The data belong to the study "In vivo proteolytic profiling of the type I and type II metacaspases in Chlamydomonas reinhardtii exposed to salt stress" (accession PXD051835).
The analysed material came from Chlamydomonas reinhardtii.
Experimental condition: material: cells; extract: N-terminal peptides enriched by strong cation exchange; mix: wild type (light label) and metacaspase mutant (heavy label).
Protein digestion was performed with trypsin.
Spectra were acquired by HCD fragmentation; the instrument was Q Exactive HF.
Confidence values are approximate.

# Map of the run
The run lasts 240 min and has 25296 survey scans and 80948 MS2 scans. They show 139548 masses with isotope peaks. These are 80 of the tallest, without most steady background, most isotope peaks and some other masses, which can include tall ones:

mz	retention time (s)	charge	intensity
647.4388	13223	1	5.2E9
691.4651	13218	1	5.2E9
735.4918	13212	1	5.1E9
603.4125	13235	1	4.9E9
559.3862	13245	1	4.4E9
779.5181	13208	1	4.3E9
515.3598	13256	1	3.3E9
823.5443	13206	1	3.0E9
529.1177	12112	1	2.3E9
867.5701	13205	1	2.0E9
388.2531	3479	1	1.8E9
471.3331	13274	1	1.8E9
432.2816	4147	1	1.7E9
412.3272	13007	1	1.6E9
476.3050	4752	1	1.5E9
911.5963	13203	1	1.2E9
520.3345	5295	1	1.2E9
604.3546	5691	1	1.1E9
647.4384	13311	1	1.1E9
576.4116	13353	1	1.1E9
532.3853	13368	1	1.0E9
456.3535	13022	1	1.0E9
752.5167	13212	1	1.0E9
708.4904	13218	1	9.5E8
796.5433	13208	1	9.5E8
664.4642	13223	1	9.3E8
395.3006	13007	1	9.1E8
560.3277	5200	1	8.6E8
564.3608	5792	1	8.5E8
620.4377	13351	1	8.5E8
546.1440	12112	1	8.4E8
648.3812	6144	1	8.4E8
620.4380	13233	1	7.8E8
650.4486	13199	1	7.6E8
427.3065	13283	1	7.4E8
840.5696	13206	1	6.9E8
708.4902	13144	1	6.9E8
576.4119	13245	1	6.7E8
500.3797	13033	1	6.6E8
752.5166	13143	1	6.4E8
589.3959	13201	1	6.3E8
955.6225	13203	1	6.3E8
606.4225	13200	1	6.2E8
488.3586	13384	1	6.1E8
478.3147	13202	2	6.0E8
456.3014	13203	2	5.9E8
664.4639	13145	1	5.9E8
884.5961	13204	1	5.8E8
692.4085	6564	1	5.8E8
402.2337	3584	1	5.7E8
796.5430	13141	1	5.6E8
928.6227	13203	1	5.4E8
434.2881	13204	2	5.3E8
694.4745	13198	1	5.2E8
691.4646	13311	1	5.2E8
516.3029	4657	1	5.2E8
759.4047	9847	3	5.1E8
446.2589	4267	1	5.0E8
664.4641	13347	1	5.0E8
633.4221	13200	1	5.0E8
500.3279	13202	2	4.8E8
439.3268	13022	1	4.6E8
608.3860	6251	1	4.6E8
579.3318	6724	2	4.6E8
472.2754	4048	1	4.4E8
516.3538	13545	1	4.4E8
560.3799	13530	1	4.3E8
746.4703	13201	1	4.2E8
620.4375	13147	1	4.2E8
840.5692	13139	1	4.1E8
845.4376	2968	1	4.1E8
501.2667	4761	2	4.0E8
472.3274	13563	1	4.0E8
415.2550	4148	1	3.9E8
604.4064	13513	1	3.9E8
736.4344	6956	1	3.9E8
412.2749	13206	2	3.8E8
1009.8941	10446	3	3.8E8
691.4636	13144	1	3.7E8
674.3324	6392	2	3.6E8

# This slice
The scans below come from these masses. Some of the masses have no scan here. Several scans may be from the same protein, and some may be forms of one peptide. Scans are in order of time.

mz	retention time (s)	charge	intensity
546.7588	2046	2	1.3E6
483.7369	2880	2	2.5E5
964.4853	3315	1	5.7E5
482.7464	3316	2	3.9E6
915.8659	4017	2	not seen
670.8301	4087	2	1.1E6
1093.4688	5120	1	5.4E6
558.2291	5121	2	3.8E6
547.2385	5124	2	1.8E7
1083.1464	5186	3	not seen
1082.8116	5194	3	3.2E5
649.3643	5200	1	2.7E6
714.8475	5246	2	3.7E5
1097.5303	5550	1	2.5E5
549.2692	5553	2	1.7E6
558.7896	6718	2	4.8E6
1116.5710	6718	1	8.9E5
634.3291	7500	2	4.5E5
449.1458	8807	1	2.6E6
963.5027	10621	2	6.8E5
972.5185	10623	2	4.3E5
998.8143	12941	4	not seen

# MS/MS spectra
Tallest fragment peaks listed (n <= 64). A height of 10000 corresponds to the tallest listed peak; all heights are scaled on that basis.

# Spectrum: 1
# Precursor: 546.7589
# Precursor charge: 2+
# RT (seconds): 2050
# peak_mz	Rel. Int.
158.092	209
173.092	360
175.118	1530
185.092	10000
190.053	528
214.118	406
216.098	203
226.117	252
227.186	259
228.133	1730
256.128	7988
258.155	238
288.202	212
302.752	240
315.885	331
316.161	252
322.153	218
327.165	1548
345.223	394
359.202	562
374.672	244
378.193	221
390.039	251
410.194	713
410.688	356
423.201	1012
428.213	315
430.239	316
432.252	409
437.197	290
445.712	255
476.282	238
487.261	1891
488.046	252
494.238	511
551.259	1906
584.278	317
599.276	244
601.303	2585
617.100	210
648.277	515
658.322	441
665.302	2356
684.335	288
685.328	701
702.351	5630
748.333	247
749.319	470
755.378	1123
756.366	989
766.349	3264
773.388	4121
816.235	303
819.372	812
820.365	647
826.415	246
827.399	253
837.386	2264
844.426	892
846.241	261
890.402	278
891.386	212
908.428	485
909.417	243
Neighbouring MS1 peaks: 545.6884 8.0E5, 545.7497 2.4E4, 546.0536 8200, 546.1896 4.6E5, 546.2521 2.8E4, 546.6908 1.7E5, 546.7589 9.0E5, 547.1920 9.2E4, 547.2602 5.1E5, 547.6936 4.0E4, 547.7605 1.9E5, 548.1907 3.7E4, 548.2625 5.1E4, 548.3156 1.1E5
Marked peaks:
- y1-17, 158.092
- int AT, 173.092
- y1, 175.118
- b2, 185.092
- int AAA, 214.118
- int TN, 216.098
- a3, 228.133
- b3, 256.128
- y2-64, 258.155
- y2, 322.153
- b4, 327.165
- y3-64, 359.202
- y7-18^2, 374.672
- y8-18^2, 410.194
- y8-17^2, 410.688
- y3, 423.201
- b5, 428.213
- y4-64, 430.239
- y9-18^2, 445.712
- y5-64, 487.261
- y4, 494.238
- y5, 551.259
- b7, 599.276
- y6-64, 601.303
- y6-17, 648.277
- y6, 665.302
- y7-64, 702.351
- y7-18, 748.333
- y7-17, 749.319
- y7, 766.349
- y8-64, 773.388
- y8-18, 819.372
- y8-17, 820.365
- y8, 837.386
- y9-64, 844.426
- y9, 908.428
First choice: (ac)-AAAATNGATM(ox)R [firm]
Source protein: Mediator of RNA polymerase II transcription subunit 7 (CHLRE_01g062902v5, A0A2K3E8H1)

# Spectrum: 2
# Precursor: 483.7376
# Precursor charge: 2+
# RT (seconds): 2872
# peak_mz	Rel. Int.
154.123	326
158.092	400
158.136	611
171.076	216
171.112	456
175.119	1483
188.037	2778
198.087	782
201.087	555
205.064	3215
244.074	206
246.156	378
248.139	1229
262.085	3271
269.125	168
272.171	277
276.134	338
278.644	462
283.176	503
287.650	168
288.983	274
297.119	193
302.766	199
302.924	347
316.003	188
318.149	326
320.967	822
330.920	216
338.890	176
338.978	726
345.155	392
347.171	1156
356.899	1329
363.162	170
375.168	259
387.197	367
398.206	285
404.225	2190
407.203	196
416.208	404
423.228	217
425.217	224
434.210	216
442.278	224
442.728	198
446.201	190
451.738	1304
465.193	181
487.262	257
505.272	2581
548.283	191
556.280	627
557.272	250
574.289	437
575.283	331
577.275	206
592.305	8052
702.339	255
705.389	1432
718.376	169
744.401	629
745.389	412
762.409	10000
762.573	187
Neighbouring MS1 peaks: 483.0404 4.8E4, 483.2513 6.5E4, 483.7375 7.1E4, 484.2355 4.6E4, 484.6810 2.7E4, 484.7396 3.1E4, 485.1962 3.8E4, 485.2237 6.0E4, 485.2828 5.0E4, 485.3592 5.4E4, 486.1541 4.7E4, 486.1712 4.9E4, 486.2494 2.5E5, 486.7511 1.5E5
Marked peaks:
- y1-17, 158.092
- int GL, 171.112
- y1, 175.119
- b3-64, 198.087
- b2, 205.064
- b3-18, 244.074
- y2, 246.156
- b3, 262.085
- y6-18^2, 287.650
- int M(ox)GL, 318.149
- b4, 375.168
- y4-17, 387.197
- b5-64, 398.206
- y4, 404.225
- p-64^2, 451.738
- y5-18, 487.262
- y5, 505.272
- y6-18, 574.289
- y6-17, 575.283
- y6, 592.305
- y7, 705.389
- y8-18, 744.401
- y8-17, 745.389
- y8, 762.409
First choice: GM(ox)GLSTGTAR [firm]
Source protein: NADH dehydrogenase [ubiquinone] iron-sulfur protein 5 (CHLRE_12g511200v5, Q6TH88)

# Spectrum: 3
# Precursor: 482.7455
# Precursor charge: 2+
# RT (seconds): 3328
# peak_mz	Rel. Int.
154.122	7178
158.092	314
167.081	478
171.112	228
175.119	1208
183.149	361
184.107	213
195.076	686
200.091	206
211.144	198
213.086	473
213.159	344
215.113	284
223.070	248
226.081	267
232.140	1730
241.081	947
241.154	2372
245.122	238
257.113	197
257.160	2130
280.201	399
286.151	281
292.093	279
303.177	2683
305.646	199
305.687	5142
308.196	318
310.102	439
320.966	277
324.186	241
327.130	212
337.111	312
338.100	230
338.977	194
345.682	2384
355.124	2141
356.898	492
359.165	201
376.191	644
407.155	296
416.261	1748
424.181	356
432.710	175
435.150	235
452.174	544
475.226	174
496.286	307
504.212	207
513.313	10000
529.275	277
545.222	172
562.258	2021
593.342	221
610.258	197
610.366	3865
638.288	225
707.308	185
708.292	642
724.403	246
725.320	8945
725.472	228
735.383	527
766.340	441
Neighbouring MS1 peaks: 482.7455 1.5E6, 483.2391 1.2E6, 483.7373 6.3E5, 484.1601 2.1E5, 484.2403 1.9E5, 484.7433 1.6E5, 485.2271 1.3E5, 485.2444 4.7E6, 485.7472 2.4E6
Marked peaks:
- y1-17, 158.092
- y1, 175.119
- int PL-28, 183.149
- int PL, 211.144
- a2, 213.086
- y2-17, 215.113
- b2-18, 223.070
- y2, 232.140
- b2, 241.081
- y5^2, 257.160
- y3-17, 286.151
- y3, 303.177
- y6^2, 305.687
- int PPL, 308.196
- a3, 327.130
- b3-18, 337.111
- b3-17, 338.100
- b3, 355.124
- y4, 416.261
- a4, 424.181
- b4-17, 435.150
- b4, 452.174
- y5-17, 496.286
- y5, 513.313
- y6-17, 593.342
- y6, 610.366
- y7, 724.403
First choice: (pyro)-QENPPLAGR [firm]
Source protein: Splicing factor 3B subunit 3 (CHLRE_08g372800v5, A0A2K3DHC5)

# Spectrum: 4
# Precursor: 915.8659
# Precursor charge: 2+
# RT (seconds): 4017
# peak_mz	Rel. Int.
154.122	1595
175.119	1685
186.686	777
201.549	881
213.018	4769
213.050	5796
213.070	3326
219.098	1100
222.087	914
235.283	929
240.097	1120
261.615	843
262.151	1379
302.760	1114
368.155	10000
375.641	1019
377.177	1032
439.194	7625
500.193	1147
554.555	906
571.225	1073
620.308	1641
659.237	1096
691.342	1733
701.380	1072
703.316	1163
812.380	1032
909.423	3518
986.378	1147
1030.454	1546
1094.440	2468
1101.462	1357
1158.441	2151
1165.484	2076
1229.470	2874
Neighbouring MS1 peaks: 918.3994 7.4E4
Marked peaks:
- y1, 175.119
- b2-18, 222.087
- b2, 240.097
- y2, 262.151
- b3, 368.155
- y3, 377.177
- b4, 439.194
- y8, 986.378
- y10-64, 1094.440
- y10, 1158.441
- y11-64, 1165.484
- y11, 1229.470
First choice: (pyro)-QQQAYAGDSLM(ox)M(ox)DDSR [firm]
Source protein: PLAT domain-containing protein (CHLRE_06g294700v5, A0A2K3DQN2)

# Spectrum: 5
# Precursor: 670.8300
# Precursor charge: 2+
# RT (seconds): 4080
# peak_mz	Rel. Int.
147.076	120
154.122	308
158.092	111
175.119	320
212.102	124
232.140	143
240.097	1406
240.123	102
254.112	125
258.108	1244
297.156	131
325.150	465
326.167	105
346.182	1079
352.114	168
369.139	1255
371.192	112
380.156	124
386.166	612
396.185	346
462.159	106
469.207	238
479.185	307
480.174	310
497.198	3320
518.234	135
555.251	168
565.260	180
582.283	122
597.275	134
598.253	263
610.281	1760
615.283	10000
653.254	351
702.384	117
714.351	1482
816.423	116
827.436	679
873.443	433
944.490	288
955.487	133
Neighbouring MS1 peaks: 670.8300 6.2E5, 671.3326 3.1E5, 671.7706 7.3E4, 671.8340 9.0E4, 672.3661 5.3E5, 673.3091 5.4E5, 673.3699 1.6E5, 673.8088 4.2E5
Marked peaks:
- y1-17, 158.092
- y1, 175.119
- y2, 232.140
- b2-17, 240.097
- int QE, 258.108
- y3, 346.182
- b3-17, 369.139
- int EQL, 371.192
- b3, 386.166
- b4-17, 497.198
- y5, 518.234
- y6-18, 597.275
- y6-17, 598.253
- b5-17, 610.281
- y6, 615.283
- y7, 714.351
- y8, 827.436
- y9, 955.487
First choice: QQEQLVPGDNGR [firm]
Source protein: NADH:ubiquinone reductase (non-electrogenic) (CHLRE_05g232200v5, A0A2K3DS00)

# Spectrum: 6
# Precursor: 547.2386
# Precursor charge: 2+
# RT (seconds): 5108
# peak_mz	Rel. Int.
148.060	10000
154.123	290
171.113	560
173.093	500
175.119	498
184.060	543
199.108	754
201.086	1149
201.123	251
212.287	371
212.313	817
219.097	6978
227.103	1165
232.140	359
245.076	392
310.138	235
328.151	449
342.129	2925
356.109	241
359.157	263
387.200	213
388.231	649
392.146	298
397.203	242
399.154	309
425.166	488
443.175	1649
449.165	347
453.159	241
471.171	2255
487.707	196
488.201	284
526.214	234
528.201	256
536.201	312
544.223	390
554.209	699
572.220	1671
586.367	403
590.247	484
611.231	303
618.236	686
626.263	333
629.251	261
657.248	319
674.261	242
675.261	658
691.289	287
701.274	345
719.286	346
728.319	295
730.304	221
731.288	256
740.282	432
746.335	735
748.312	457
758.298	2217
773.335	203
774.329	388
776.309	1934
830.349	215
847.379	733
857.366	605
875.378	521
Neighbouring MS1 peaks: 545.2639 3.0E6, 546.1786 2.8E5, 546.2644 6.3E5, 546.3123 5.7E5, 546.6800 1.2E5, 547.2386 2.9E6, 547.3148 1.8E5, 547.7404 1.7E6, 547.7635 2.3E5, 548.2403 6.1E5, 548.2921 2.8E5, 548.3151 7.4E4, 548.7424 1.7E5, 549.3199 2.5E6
Marked peaks:
- y1, 148.060
- a2, 171.113
- b2, 199.108
- y2-18, 201.086
- y2, 219.097
- int PE, 227.103
- int ED, 245.076
- b3-18, 310.138
- b3, 328.151
- int PED, 342.129
- int DEF, 392.146
- b4-18, 425.166
- b4, 443.175
- int DEFG, 449.165
- int PEDE, 471.171
- a5, 544.223
- b5-18, 554.209
- b5, 572.220
- int PEDEF, 618.236
- int PEDEFG, 675.261
- a6, 691.289
- b6-18, 701.274
- b6, 719.286
- y7-18, 748.312
- b7-18, 758.298
- b7, 776.309
- a8, 847.379
- b8-18, 857.366
- b8, 875.378
First choice: TPEDEFGVAE [firm]
Source protein: Uncharacterized protein (CHLRE_09g388726v5, A8J152)

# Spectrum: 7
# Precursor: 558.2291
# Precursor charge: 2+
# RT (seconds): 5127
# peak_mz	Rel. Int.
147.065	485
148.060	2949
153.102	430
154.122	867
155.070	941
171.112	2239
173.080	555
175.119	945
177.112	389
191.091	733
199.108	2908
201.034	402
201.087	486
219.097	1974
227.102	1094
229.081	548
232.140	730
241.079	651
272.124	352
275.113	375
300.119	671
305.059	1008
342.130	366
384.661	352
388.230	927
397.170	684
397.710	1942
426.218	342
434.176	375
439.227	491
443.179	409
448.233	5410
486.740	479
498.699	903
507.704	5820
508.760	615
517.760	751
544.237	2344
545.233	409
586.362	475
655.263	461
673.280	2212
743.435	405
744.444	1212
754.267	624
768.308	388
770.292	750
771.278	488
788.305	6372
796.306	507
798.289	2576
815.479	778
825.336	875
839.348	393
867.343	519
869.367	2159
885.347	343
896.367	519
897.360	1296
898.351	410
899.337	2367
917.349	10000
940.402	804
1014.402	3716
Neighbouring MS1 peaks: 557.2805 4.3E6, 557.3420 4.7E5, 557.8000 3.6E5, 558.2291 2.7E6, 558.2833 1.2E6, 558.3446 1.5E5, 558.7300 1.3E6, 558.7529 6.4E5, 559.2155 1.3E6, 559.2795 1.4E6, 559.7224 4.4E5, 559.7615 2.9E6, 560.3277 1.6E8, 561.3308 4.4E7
Marked peaks: none made
First choice: no peptide assigned

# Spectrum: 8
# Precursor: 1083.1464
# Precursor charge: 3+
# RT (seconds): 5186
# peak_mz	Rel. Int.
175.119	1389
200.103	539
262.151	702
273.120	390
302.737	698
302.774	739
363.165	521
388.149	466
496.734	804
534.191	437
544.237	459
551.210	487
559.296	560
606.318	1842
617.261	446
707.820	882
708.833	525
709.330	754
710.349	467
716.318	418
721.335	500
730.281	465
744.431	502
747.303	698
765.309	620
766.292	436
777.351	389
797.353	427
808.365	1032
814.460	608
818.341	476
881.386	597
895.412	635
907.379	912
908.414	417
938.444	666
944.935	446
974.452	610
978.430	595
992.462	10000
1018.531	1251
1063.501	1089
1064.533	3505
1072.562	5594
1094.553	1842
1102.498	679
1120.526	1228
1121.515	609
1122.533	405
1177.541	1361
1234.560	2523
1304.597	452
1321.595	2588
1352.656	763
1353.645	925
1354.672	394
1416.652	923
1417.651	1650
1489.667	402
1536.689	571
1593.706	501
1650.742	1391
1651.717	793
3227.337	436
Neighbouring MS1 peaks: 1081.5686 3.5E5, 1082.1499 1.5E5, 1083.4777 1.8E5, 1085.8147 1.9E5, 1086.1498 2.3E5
Marked peaks:
- y1, 175.119
- int AQ, 200.103
- y2, 262.151
- int SQG, 273.120
- int AQY, 363.165
- b4, 388.149
- y10^2, 496.734
- b5-17, 534.191
- b5, 551.210
- y6, 606.318
- y16-18^2, 716.318
- y7, 721.335
- b7-18, 747.303
- b7, 765.309
- y18^2, 797.353
- b8-18, 818.341
- y20-17^2, 881.386
- y9, 895.412
- b9, 907.379
- y21-18^2, 944.935
- y10-18, 974.452
- b10, 978.430
- y10, 992.462
- y11, 1063.501
- y12-18, 1102.498
- y12, 1120.526
- y13, 1177.541
- y14, 1234.560
- y15, 1321.595
- y17, 1536.689
- y18, 1593.706
- y19, 1650.742
First choice: DSQGYDVAAAQYAQQGGSQSGGGAPSSDSGSLSR as its M+1 isotope [good]
Source protein: C3H1-type domain-containing protein (CHLRE_06g293750v5, A0A2K3DQK7)

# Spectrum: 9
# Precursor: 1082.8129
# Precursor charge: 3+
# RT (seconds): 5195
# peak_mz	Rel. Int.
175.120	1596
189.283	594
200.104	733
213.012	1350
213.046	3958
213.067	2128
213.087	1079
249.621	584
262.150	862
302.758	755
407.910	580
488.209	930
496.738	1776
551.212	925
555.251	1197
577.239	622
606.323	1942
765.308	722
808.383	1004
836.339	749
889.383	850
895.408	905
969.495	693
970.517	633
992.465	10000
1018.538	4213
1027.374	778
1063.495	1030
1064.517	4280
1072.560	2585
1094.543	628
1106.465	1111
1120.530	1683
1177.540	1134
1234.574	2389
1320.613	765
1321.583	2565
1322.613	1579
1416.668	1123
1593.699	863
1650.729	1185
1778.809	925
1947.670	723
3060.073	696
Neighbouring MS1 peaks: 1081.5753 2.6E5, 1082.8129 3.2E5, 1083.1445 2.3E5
Marked peaks:
- y1, 175.120
- int AQ, 200.104
- y2, 262.150
- y10^2, 496.738
- b5, 551.212
- y6, 606.323
- b7, 765.308
- y8, 808.383
- b8, 836.339
- b9-18, 889.383
- y9, 895.408
- y10, 992.465
- y11, 1063.495
- b11, 1106.465
- y12, 1120.530
- y13, 1177.540
- y14, 1234.574
- y15, 1321.583
- y18, 1593.699
- y19, 1650.729
- y20, 1778.809
First choice: DSQGYDVAAAQYAQQGGSQSGGGAPSSDSGSLSR [firm]
Source protein: C3H1-type domain-containing protein (CHLRE_06g293750v5, A0A2K3DQK7)

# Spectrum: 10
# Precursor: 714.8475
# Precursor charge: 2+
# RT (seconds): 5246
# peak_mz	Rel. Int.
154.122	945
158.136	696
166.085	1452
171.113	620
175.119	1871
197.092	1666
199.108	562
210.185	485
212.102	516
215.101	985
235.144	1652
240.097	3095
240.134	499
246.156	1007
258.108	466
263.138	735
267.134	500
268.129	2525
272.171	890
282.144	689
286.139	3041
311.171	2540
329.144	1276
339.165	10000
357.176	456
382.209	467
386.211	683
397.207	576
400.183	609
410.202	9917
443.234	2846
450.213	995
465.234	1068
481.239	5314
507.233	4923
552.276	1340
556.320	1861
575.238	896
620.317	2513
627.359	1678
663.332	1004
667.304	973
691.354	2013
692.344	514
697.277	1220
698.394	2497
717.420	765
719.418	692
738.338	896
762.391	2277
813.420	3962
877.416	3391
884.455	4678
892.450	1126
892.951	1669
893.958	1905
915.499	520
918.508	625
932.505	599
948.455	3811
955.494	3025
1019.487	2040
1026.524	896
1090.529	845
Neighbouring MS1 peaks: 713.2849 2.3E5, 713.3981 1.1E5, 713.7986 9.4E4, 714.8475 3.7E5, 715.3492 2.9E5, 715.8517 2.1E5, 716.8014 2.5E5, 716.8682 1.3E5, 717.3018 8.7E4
Marked peaks:
- int VA, 171.113
- y1, 175.119
- a2, 212.102
- b2, 240.097
- y2, 246.156
- int AAD, 258.108
- a3, 311.171
- int AAAD, 329.144
- b3, 339.165
- a4, 382.209
- y4-64, 386.211
- b4, 410.202
- y5-64, 443.234
- y4, 450.213
- b5, 481.239
- y5, 507.233
- b6, 552.276
- y6-64, 556.320
- y6, 620.317
- y7-64, 627.359
- b7, 667.304
- y7, 691.354
- y8-64, 698.394
- b8, 738.338
- y8, 762.391
- y9-64, 813.420
- y9, 877.416
- y10-64, 884.455
- y10, 948.455
- y11-64, 955.494
- y11, 1019.487
- y12-64, 1026.524
- y12, 1090.529
First choice: (pyro)-QQVAAADAALGGM(ox)AR [firm]
Source protein: Mediator of RNA polymerase II transcription subunit 7 (CHLRE_01g062902v5, A0A2K3E8H1)

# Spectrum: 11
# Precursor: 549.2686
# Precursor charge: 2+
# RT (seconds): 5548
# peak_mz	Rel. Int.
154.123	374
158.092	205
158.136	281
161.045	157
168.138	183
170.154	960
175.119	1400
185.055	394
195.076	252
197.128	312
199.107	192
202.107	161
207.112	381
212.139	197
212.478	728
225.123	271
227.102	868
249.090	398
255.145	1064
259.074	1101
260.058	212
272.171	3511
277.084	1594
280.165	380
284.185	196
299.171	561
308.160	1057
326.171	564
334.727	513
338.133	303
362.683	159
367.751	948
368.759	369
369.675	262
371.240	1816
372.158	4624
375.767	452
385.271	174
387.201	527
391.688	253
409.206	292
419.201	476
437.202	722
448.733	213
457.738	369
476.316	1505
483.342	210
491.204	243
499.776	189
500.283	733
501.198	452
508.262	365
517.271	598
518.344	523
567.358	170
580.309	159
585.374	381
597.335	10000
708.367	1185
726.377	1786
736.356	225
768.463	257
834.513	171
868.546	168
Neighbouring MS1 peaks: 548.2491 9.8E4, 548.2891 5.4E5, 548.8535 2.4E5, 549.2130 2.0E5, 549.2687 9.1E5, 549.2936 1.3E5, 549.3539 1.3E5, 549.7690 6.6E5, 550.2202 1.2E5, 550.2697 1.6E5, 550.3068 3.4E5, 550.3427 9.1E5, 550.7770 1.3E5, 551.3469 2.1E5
Marked peaks:
- y1-17, 158.092
- y1, 175.119
- a2, 197.128
- int EP-28, 199.107
- b2-18, 207.112
- b2, 225.123
- int EP, 227.102
- int M(ox)E-28, 249.090
- y2-17, 255.145
- int M(ox)E-18, 259.074
- y2, 272.171
- int M(ox)E, 277.084
- y5^2, 299.171
- b3-64, 308.160
- int PEV, 326.171
- y3, 371.240
- b3, 372.158
- b4-64, 437.202
- y4, 500.283
- b4, 501.198
- p-64^2, 517.271
- y5-17, 580.309
- y5, 597.335
- y6-18, 708.367
- y6, 726.377
First choice: (pyro)-QLM(ox)EPEVPR [firm]
Source protein: Uncharacterized protein (CHLRE_03g146487v5, A8J2W2)

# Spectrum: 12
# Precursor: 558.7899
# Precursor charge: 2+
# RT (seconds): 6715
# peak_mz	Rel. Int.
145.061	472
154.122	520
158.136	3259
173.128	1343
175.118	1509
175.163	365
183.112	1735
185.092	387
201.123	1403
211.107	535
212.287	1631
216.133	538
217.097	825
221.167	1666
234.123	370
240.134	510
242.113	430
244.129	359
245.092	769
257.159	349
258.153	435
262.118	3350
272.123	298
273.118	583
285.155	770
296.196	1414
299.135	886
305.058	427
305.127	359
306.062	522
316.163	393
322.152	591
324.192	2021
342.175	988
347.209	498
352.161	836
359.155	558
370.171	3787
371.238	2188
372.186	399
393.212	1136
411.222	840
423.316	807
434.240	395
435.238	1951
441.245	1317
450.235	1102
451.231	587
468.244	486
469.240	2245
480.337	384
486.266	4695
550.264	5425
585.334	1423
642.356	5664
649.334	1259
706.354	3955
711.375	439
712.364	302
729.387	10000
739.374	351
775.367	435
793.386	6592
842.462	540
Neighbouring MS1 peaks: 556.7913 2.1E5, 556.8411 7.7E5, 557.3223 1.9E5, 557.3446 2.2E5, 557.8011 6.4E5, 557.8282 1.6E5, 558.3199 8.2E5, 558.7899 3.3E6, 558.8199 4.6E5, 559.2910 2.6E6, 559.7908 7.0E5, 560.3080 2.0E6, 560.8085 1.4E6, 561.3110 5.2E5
Marked peaks:
- y1, 175.118
- a2, 183.112
- b2, 211.107
- int SGV, 244.129
- y2-64, 258.153
- int GVD, 272.123
- a3, 296.196
- y2-17, 305.127
- y5-18^2, 316.163
- y2, 322.152
- b3, 324.192
- int SGVD, 359.155
- y3-64, 371.238
- b4-18, 393.212
- b4, 411.222
- y3, 435.238
- b5-18, 450.235
- b5, 468.244
- y4-64, 486.266
- y4, 550.264
- y5-64, 585.334
- y6-64, 642.356
- y5, 649.334
- y6, 706.354
- y7-64, 729.387
- y7, 793.386
First choice: (pyro)-QVISGVDLM(ox)R [firm]
Source protein: Uncharacterized protein (CHLRE_06g251400v5, A8HYN3)

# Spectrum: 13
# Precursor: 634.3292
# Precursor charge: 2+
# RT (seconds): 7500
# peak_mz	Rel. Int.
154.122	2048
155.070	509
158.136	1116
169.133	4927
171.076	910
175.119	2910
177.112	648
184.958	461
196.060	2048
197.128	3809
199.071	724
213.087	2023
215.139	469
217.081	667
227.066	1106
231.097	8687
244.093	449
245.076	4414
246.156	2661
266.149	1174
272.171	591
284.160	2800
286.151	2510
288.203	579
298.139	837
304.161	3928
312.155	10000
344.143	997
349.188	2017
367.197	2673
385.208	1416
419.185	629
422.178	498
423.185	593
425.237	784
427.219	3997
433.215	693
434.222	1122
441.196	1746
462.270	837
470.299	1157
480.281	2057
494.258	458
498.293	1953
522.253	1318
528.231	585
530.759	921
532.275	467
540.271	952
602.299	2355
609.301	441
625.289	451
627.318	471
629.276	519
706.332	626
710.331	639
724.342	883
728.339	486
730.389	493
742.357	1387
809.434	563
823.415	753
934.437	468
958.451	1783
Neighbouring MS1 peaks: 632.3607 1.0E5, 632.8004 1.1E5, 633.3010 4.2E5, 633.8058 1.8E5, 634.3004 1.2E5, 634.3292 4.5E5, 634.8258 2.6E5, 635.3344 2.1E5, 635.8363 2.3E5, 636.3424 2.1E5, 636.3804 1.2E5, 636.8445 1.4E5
Marked peaks:
- y2-18, 213.087
- a2, 217.081
- b2-18, 227.066
- y2, 231.097
- b2, 245.076
- int PVS-18, 266.149
- int PVS, 284.160
- y3-18, 312.155
- b3, 344.143
- int PVST, 385.208
- b4-18, 423.185
- int LPVD, 425.237
- y4, 427.219
- b4, 441.196
- int PVSTL, 498.293
- b5-18, 522.253
- b5, 540.271
- b7-18, 710.331
- b7, 728.339
- y8-18, 809.434
- b8-18, 823.415
First choice: EDVPVSTLPVDP [firm]
Source protein: Sulfurtransferase (CHLRE_13g607050v5, A0A2K3D1J4)

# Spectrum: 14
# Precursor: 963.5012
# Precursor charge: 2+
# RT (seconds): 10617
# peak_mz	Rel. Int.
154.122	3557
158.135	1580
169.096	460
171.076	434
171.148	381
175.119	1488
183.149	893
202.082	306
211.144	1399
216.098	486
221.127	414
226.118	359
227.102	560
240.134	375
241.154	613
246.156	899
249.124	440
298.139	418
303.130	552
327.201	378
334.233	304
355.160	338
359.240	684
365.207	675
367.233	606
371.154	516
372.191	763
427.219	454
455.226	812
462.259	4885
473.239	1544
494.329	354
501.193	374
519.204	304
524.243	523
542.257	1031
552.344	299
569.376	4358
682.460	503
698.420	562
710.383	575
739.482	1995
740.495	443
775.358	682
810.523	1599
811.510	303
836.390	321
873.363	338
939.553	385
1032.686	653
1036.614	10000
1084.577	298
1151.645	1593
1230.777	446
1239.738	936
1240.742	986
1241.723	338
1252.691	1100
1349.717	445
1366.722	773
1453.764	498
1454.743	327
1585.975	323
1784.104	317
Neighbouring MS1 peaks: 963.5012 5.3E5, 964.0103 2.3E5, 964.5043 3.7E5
Marked peaks:
- y1, 175.119
- int LP-28, 183.149
- int SN, 202.082
- int LP, 211.144
- int NT, 216.098
- int FT-28, 221.127
- int PE, 227.102
- y2, 246.156
- int FT, 249.124
- int PEA, 298.139
- int TSN, 303.130
- int PEAG, 355.160
- y3, 359.240
- b3, 372.191
- b4-18, 455.226
- b4, 473.239
- b5-18, 542.257
- y5-17, 552.344
- y5, 569.376
- y6, 682.460
- y7, 739.482
- b7, 775.358
- y8, 810.523
- b8-17, 873.363
- y9, 939.553
- y10, 1036.614
- y11, 1151.645
- y12, 1252.691
- y13, 1366.722
- y14, 1453.764
First choice: (pyro)-QLFTSNTDPEAGLPLLAR [firm]
Source protein: Uncharacterized protein (CHLRE_16g692050v5, A8JBG7)

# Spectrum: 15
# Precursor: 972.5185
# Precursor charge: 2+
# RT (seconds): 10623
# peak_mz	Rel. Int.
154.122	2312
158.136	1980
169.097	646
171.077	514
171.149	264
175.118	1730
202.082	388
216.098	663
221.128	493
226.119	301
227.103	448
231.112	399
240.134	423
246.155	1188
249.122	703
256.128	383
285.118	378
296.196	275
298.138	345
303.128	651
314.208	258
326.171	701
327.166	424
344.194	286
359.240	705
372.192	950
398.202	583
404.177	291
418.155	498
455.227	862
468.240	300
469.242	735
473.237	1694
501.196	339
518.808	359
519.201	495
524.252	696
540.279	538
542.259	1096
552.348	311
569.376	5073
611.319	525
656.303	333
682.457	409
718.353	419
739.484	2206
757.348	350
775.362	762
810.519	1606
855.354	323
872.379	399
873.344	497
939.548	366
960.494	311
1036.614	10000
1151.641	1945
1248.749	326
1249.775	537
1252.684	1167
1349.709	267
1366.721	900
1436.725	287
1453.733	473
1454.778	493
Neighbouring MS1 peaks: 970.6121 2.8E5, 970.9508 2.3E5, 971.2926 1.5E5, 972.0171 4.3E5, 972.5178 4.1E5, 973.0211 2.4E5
Marked peaks:
- y1, 175.118
- int SN, 202.082
- int NT, 216.098
- int FT-28, 221.128
- int PE, 227.103
- int FT-18, 231.112
- y2, 246.155
- int FT, 249.122
- int TSN-18, 285.118
- int PEA, 298.138
- int TSN, 303.128
- y3, 359.240
- b3-17, 372.192
- int TSNT, 404.177
- int SNTD, 418.155
- int PEAGL, 468.240
- b4-17, 473.237
- y10^2, 518.808
- y5-17, 552.348
- y5, 569.376
- y6, 682.457
- y7, 739.484
- b7-17, 775.362
- y8, 810.519
- y9, 939.548
- y10, 1036.614
- y11, 1151.641
- y12, 1252.684
- y13-17, 1349.709
- y13, 1366.721
- y14-17, 1436.725
First choice: QLFTSNTDPEAGLPLLAR as its M+1 isotope [good]; Q(deam)LFTSNTDPEAGLPLLAR [speculative]
Deamidation and a 13C precursor both add about 1 Da.
Source protein: Uncharacterized protein (CHLRE_16g692050v5, A8JBG7)

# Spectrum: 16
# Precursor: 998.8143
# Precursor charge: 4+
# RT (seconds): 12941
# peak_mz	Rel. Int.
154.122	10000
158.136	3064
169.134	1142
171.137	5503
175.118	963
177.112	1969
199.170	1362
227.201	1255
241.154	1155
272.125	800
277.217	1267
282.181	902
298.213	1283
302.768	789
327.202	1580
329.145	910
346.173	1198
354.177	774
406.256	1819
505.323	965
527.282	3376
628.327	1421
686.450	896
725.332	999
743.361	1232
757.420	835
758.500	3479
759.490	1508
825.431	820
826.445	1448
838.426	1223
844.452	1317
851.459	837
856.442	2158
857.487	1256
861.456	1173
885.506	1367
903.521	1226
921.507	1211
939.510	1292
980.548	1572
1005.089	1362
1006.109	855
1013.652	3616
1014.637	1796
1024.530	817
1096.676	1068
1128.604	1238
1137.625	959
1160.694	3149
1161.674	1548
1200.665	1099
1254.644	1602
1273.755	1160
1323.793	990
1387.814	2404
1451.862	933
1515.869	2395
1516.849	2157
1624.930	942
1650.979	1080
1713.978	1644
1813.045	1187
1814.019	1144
Marked peaks: none made
First choice: none found

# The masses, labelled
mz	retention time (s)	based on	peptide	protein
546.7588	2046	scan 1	(ac)-AAAATNGATM(ox)R	Mediator of RNA polymerase II transcription subunit 7 (A0A2K3E8H1)
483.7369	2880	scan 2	GM(ox)GLSTGTAR	NADH dehydrogenase [ubiquinone] iron-sulfur protein 5 (Q6TH88)
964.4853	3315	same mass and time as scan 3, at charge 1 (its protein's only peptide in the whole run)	(pyro)-QENPPLAGR	Splicing factor 3B subunit 3 (A0A2K3DHC5) (rests on one peptide)
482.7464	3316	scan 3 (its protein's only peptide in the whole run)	(pyro)-QENPPLAGR	Splicing factor 3B subunit 3 (A0A2K3DHC5) (rests on one peptide)
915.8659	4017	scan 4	(pyro)-QQQAYAGDSLM(ox)M(ox)DDSR	PLAT domain-containing protein (A0A2K3DQN2)
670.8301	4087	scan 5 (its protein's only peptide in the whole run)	QQEQLVPGDNGR	NADH:ubiquinone reductase (non-electrogenic) (A0A2K3DS00) (rests on one peptide)
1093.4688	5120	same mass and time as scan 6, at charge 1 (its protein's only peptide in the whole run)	TPEDEFGVAE	Uncharacterized protein (A8J152) (rests on one peptide)
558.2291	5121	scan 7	not assigned	-
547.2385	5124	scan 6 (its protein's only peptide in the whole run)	TPEDEFGVAE	Uncharacterized protein (A8J152) (rests on one peptide)
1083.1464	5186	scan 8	DSQGYDVAAAQYAQQGGSQSGGGAPSSDSGSLSR as its M+1 isotope	C3H1-type domain-containing protein (A0A2K3DQK7)
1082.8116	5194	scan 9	DSQGYDVAAAQYAQQGGSQSGGGAPSSDSGSLSR	C3H1-type domain-containing protein (A0A2K3DQK7)
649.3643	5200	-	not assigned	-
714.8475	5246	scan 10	(pyro)-QQVAAADAALGGM(ox)AR	Mediator of RNA polymerase II transcription subunit 7 (A0A2K3E8H1)
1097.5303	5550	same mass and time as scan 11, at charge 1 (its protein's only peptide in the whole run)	(pyro)-QLM(ox)EPEVPR	Uncharacterized protein (A8J2W2) (rests on one peptide)
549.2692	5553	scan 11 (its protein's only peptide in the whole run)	(pyro)-QLM(ox)EPEVPR	Uncharacterized protein (A8J2W2) (rests on one peptide)
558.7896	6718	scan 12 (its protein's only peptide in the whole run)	(pyro)-QVISGVDLM(ox)R	Uncharacterized protein (A8HYN3) (rests on one peptide)
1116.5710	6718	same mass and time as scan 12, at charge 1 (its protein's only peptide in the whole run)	(pyro)-QVISGVDLM(ox)R	Uncharacterized protein (A8HYN3) (rests on one peptide)
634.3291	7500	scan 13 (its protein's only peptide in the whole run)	EDVPVSTLPVDP	Sulfurtransferase (A0A2K3D1J4) (rests on one peptide)
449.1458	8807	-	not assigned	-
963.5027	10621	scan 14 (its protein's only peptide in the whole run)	(pyro)-QLFTSNTDPEAGLPLLAR	Uncharacterized protein (A8JBG7) (rests on one peptide)
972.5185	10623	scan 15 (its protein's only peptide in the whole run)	QLFTSNTDPEAGLPLLAR as its M+1 isotope	Uncharacterized protein (A8JBG7) (rests on one peptide)
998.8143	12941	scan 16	not assigned	-

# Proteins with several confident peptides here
- Scans 1 and 10: 2 peptides of Mediator of RNA polymerase II transcription subunit 7 (CHLRE_01g062902v5, A0A2K3E8H1). These scans cover residues 2-12 and 170-184 of its 250 residues.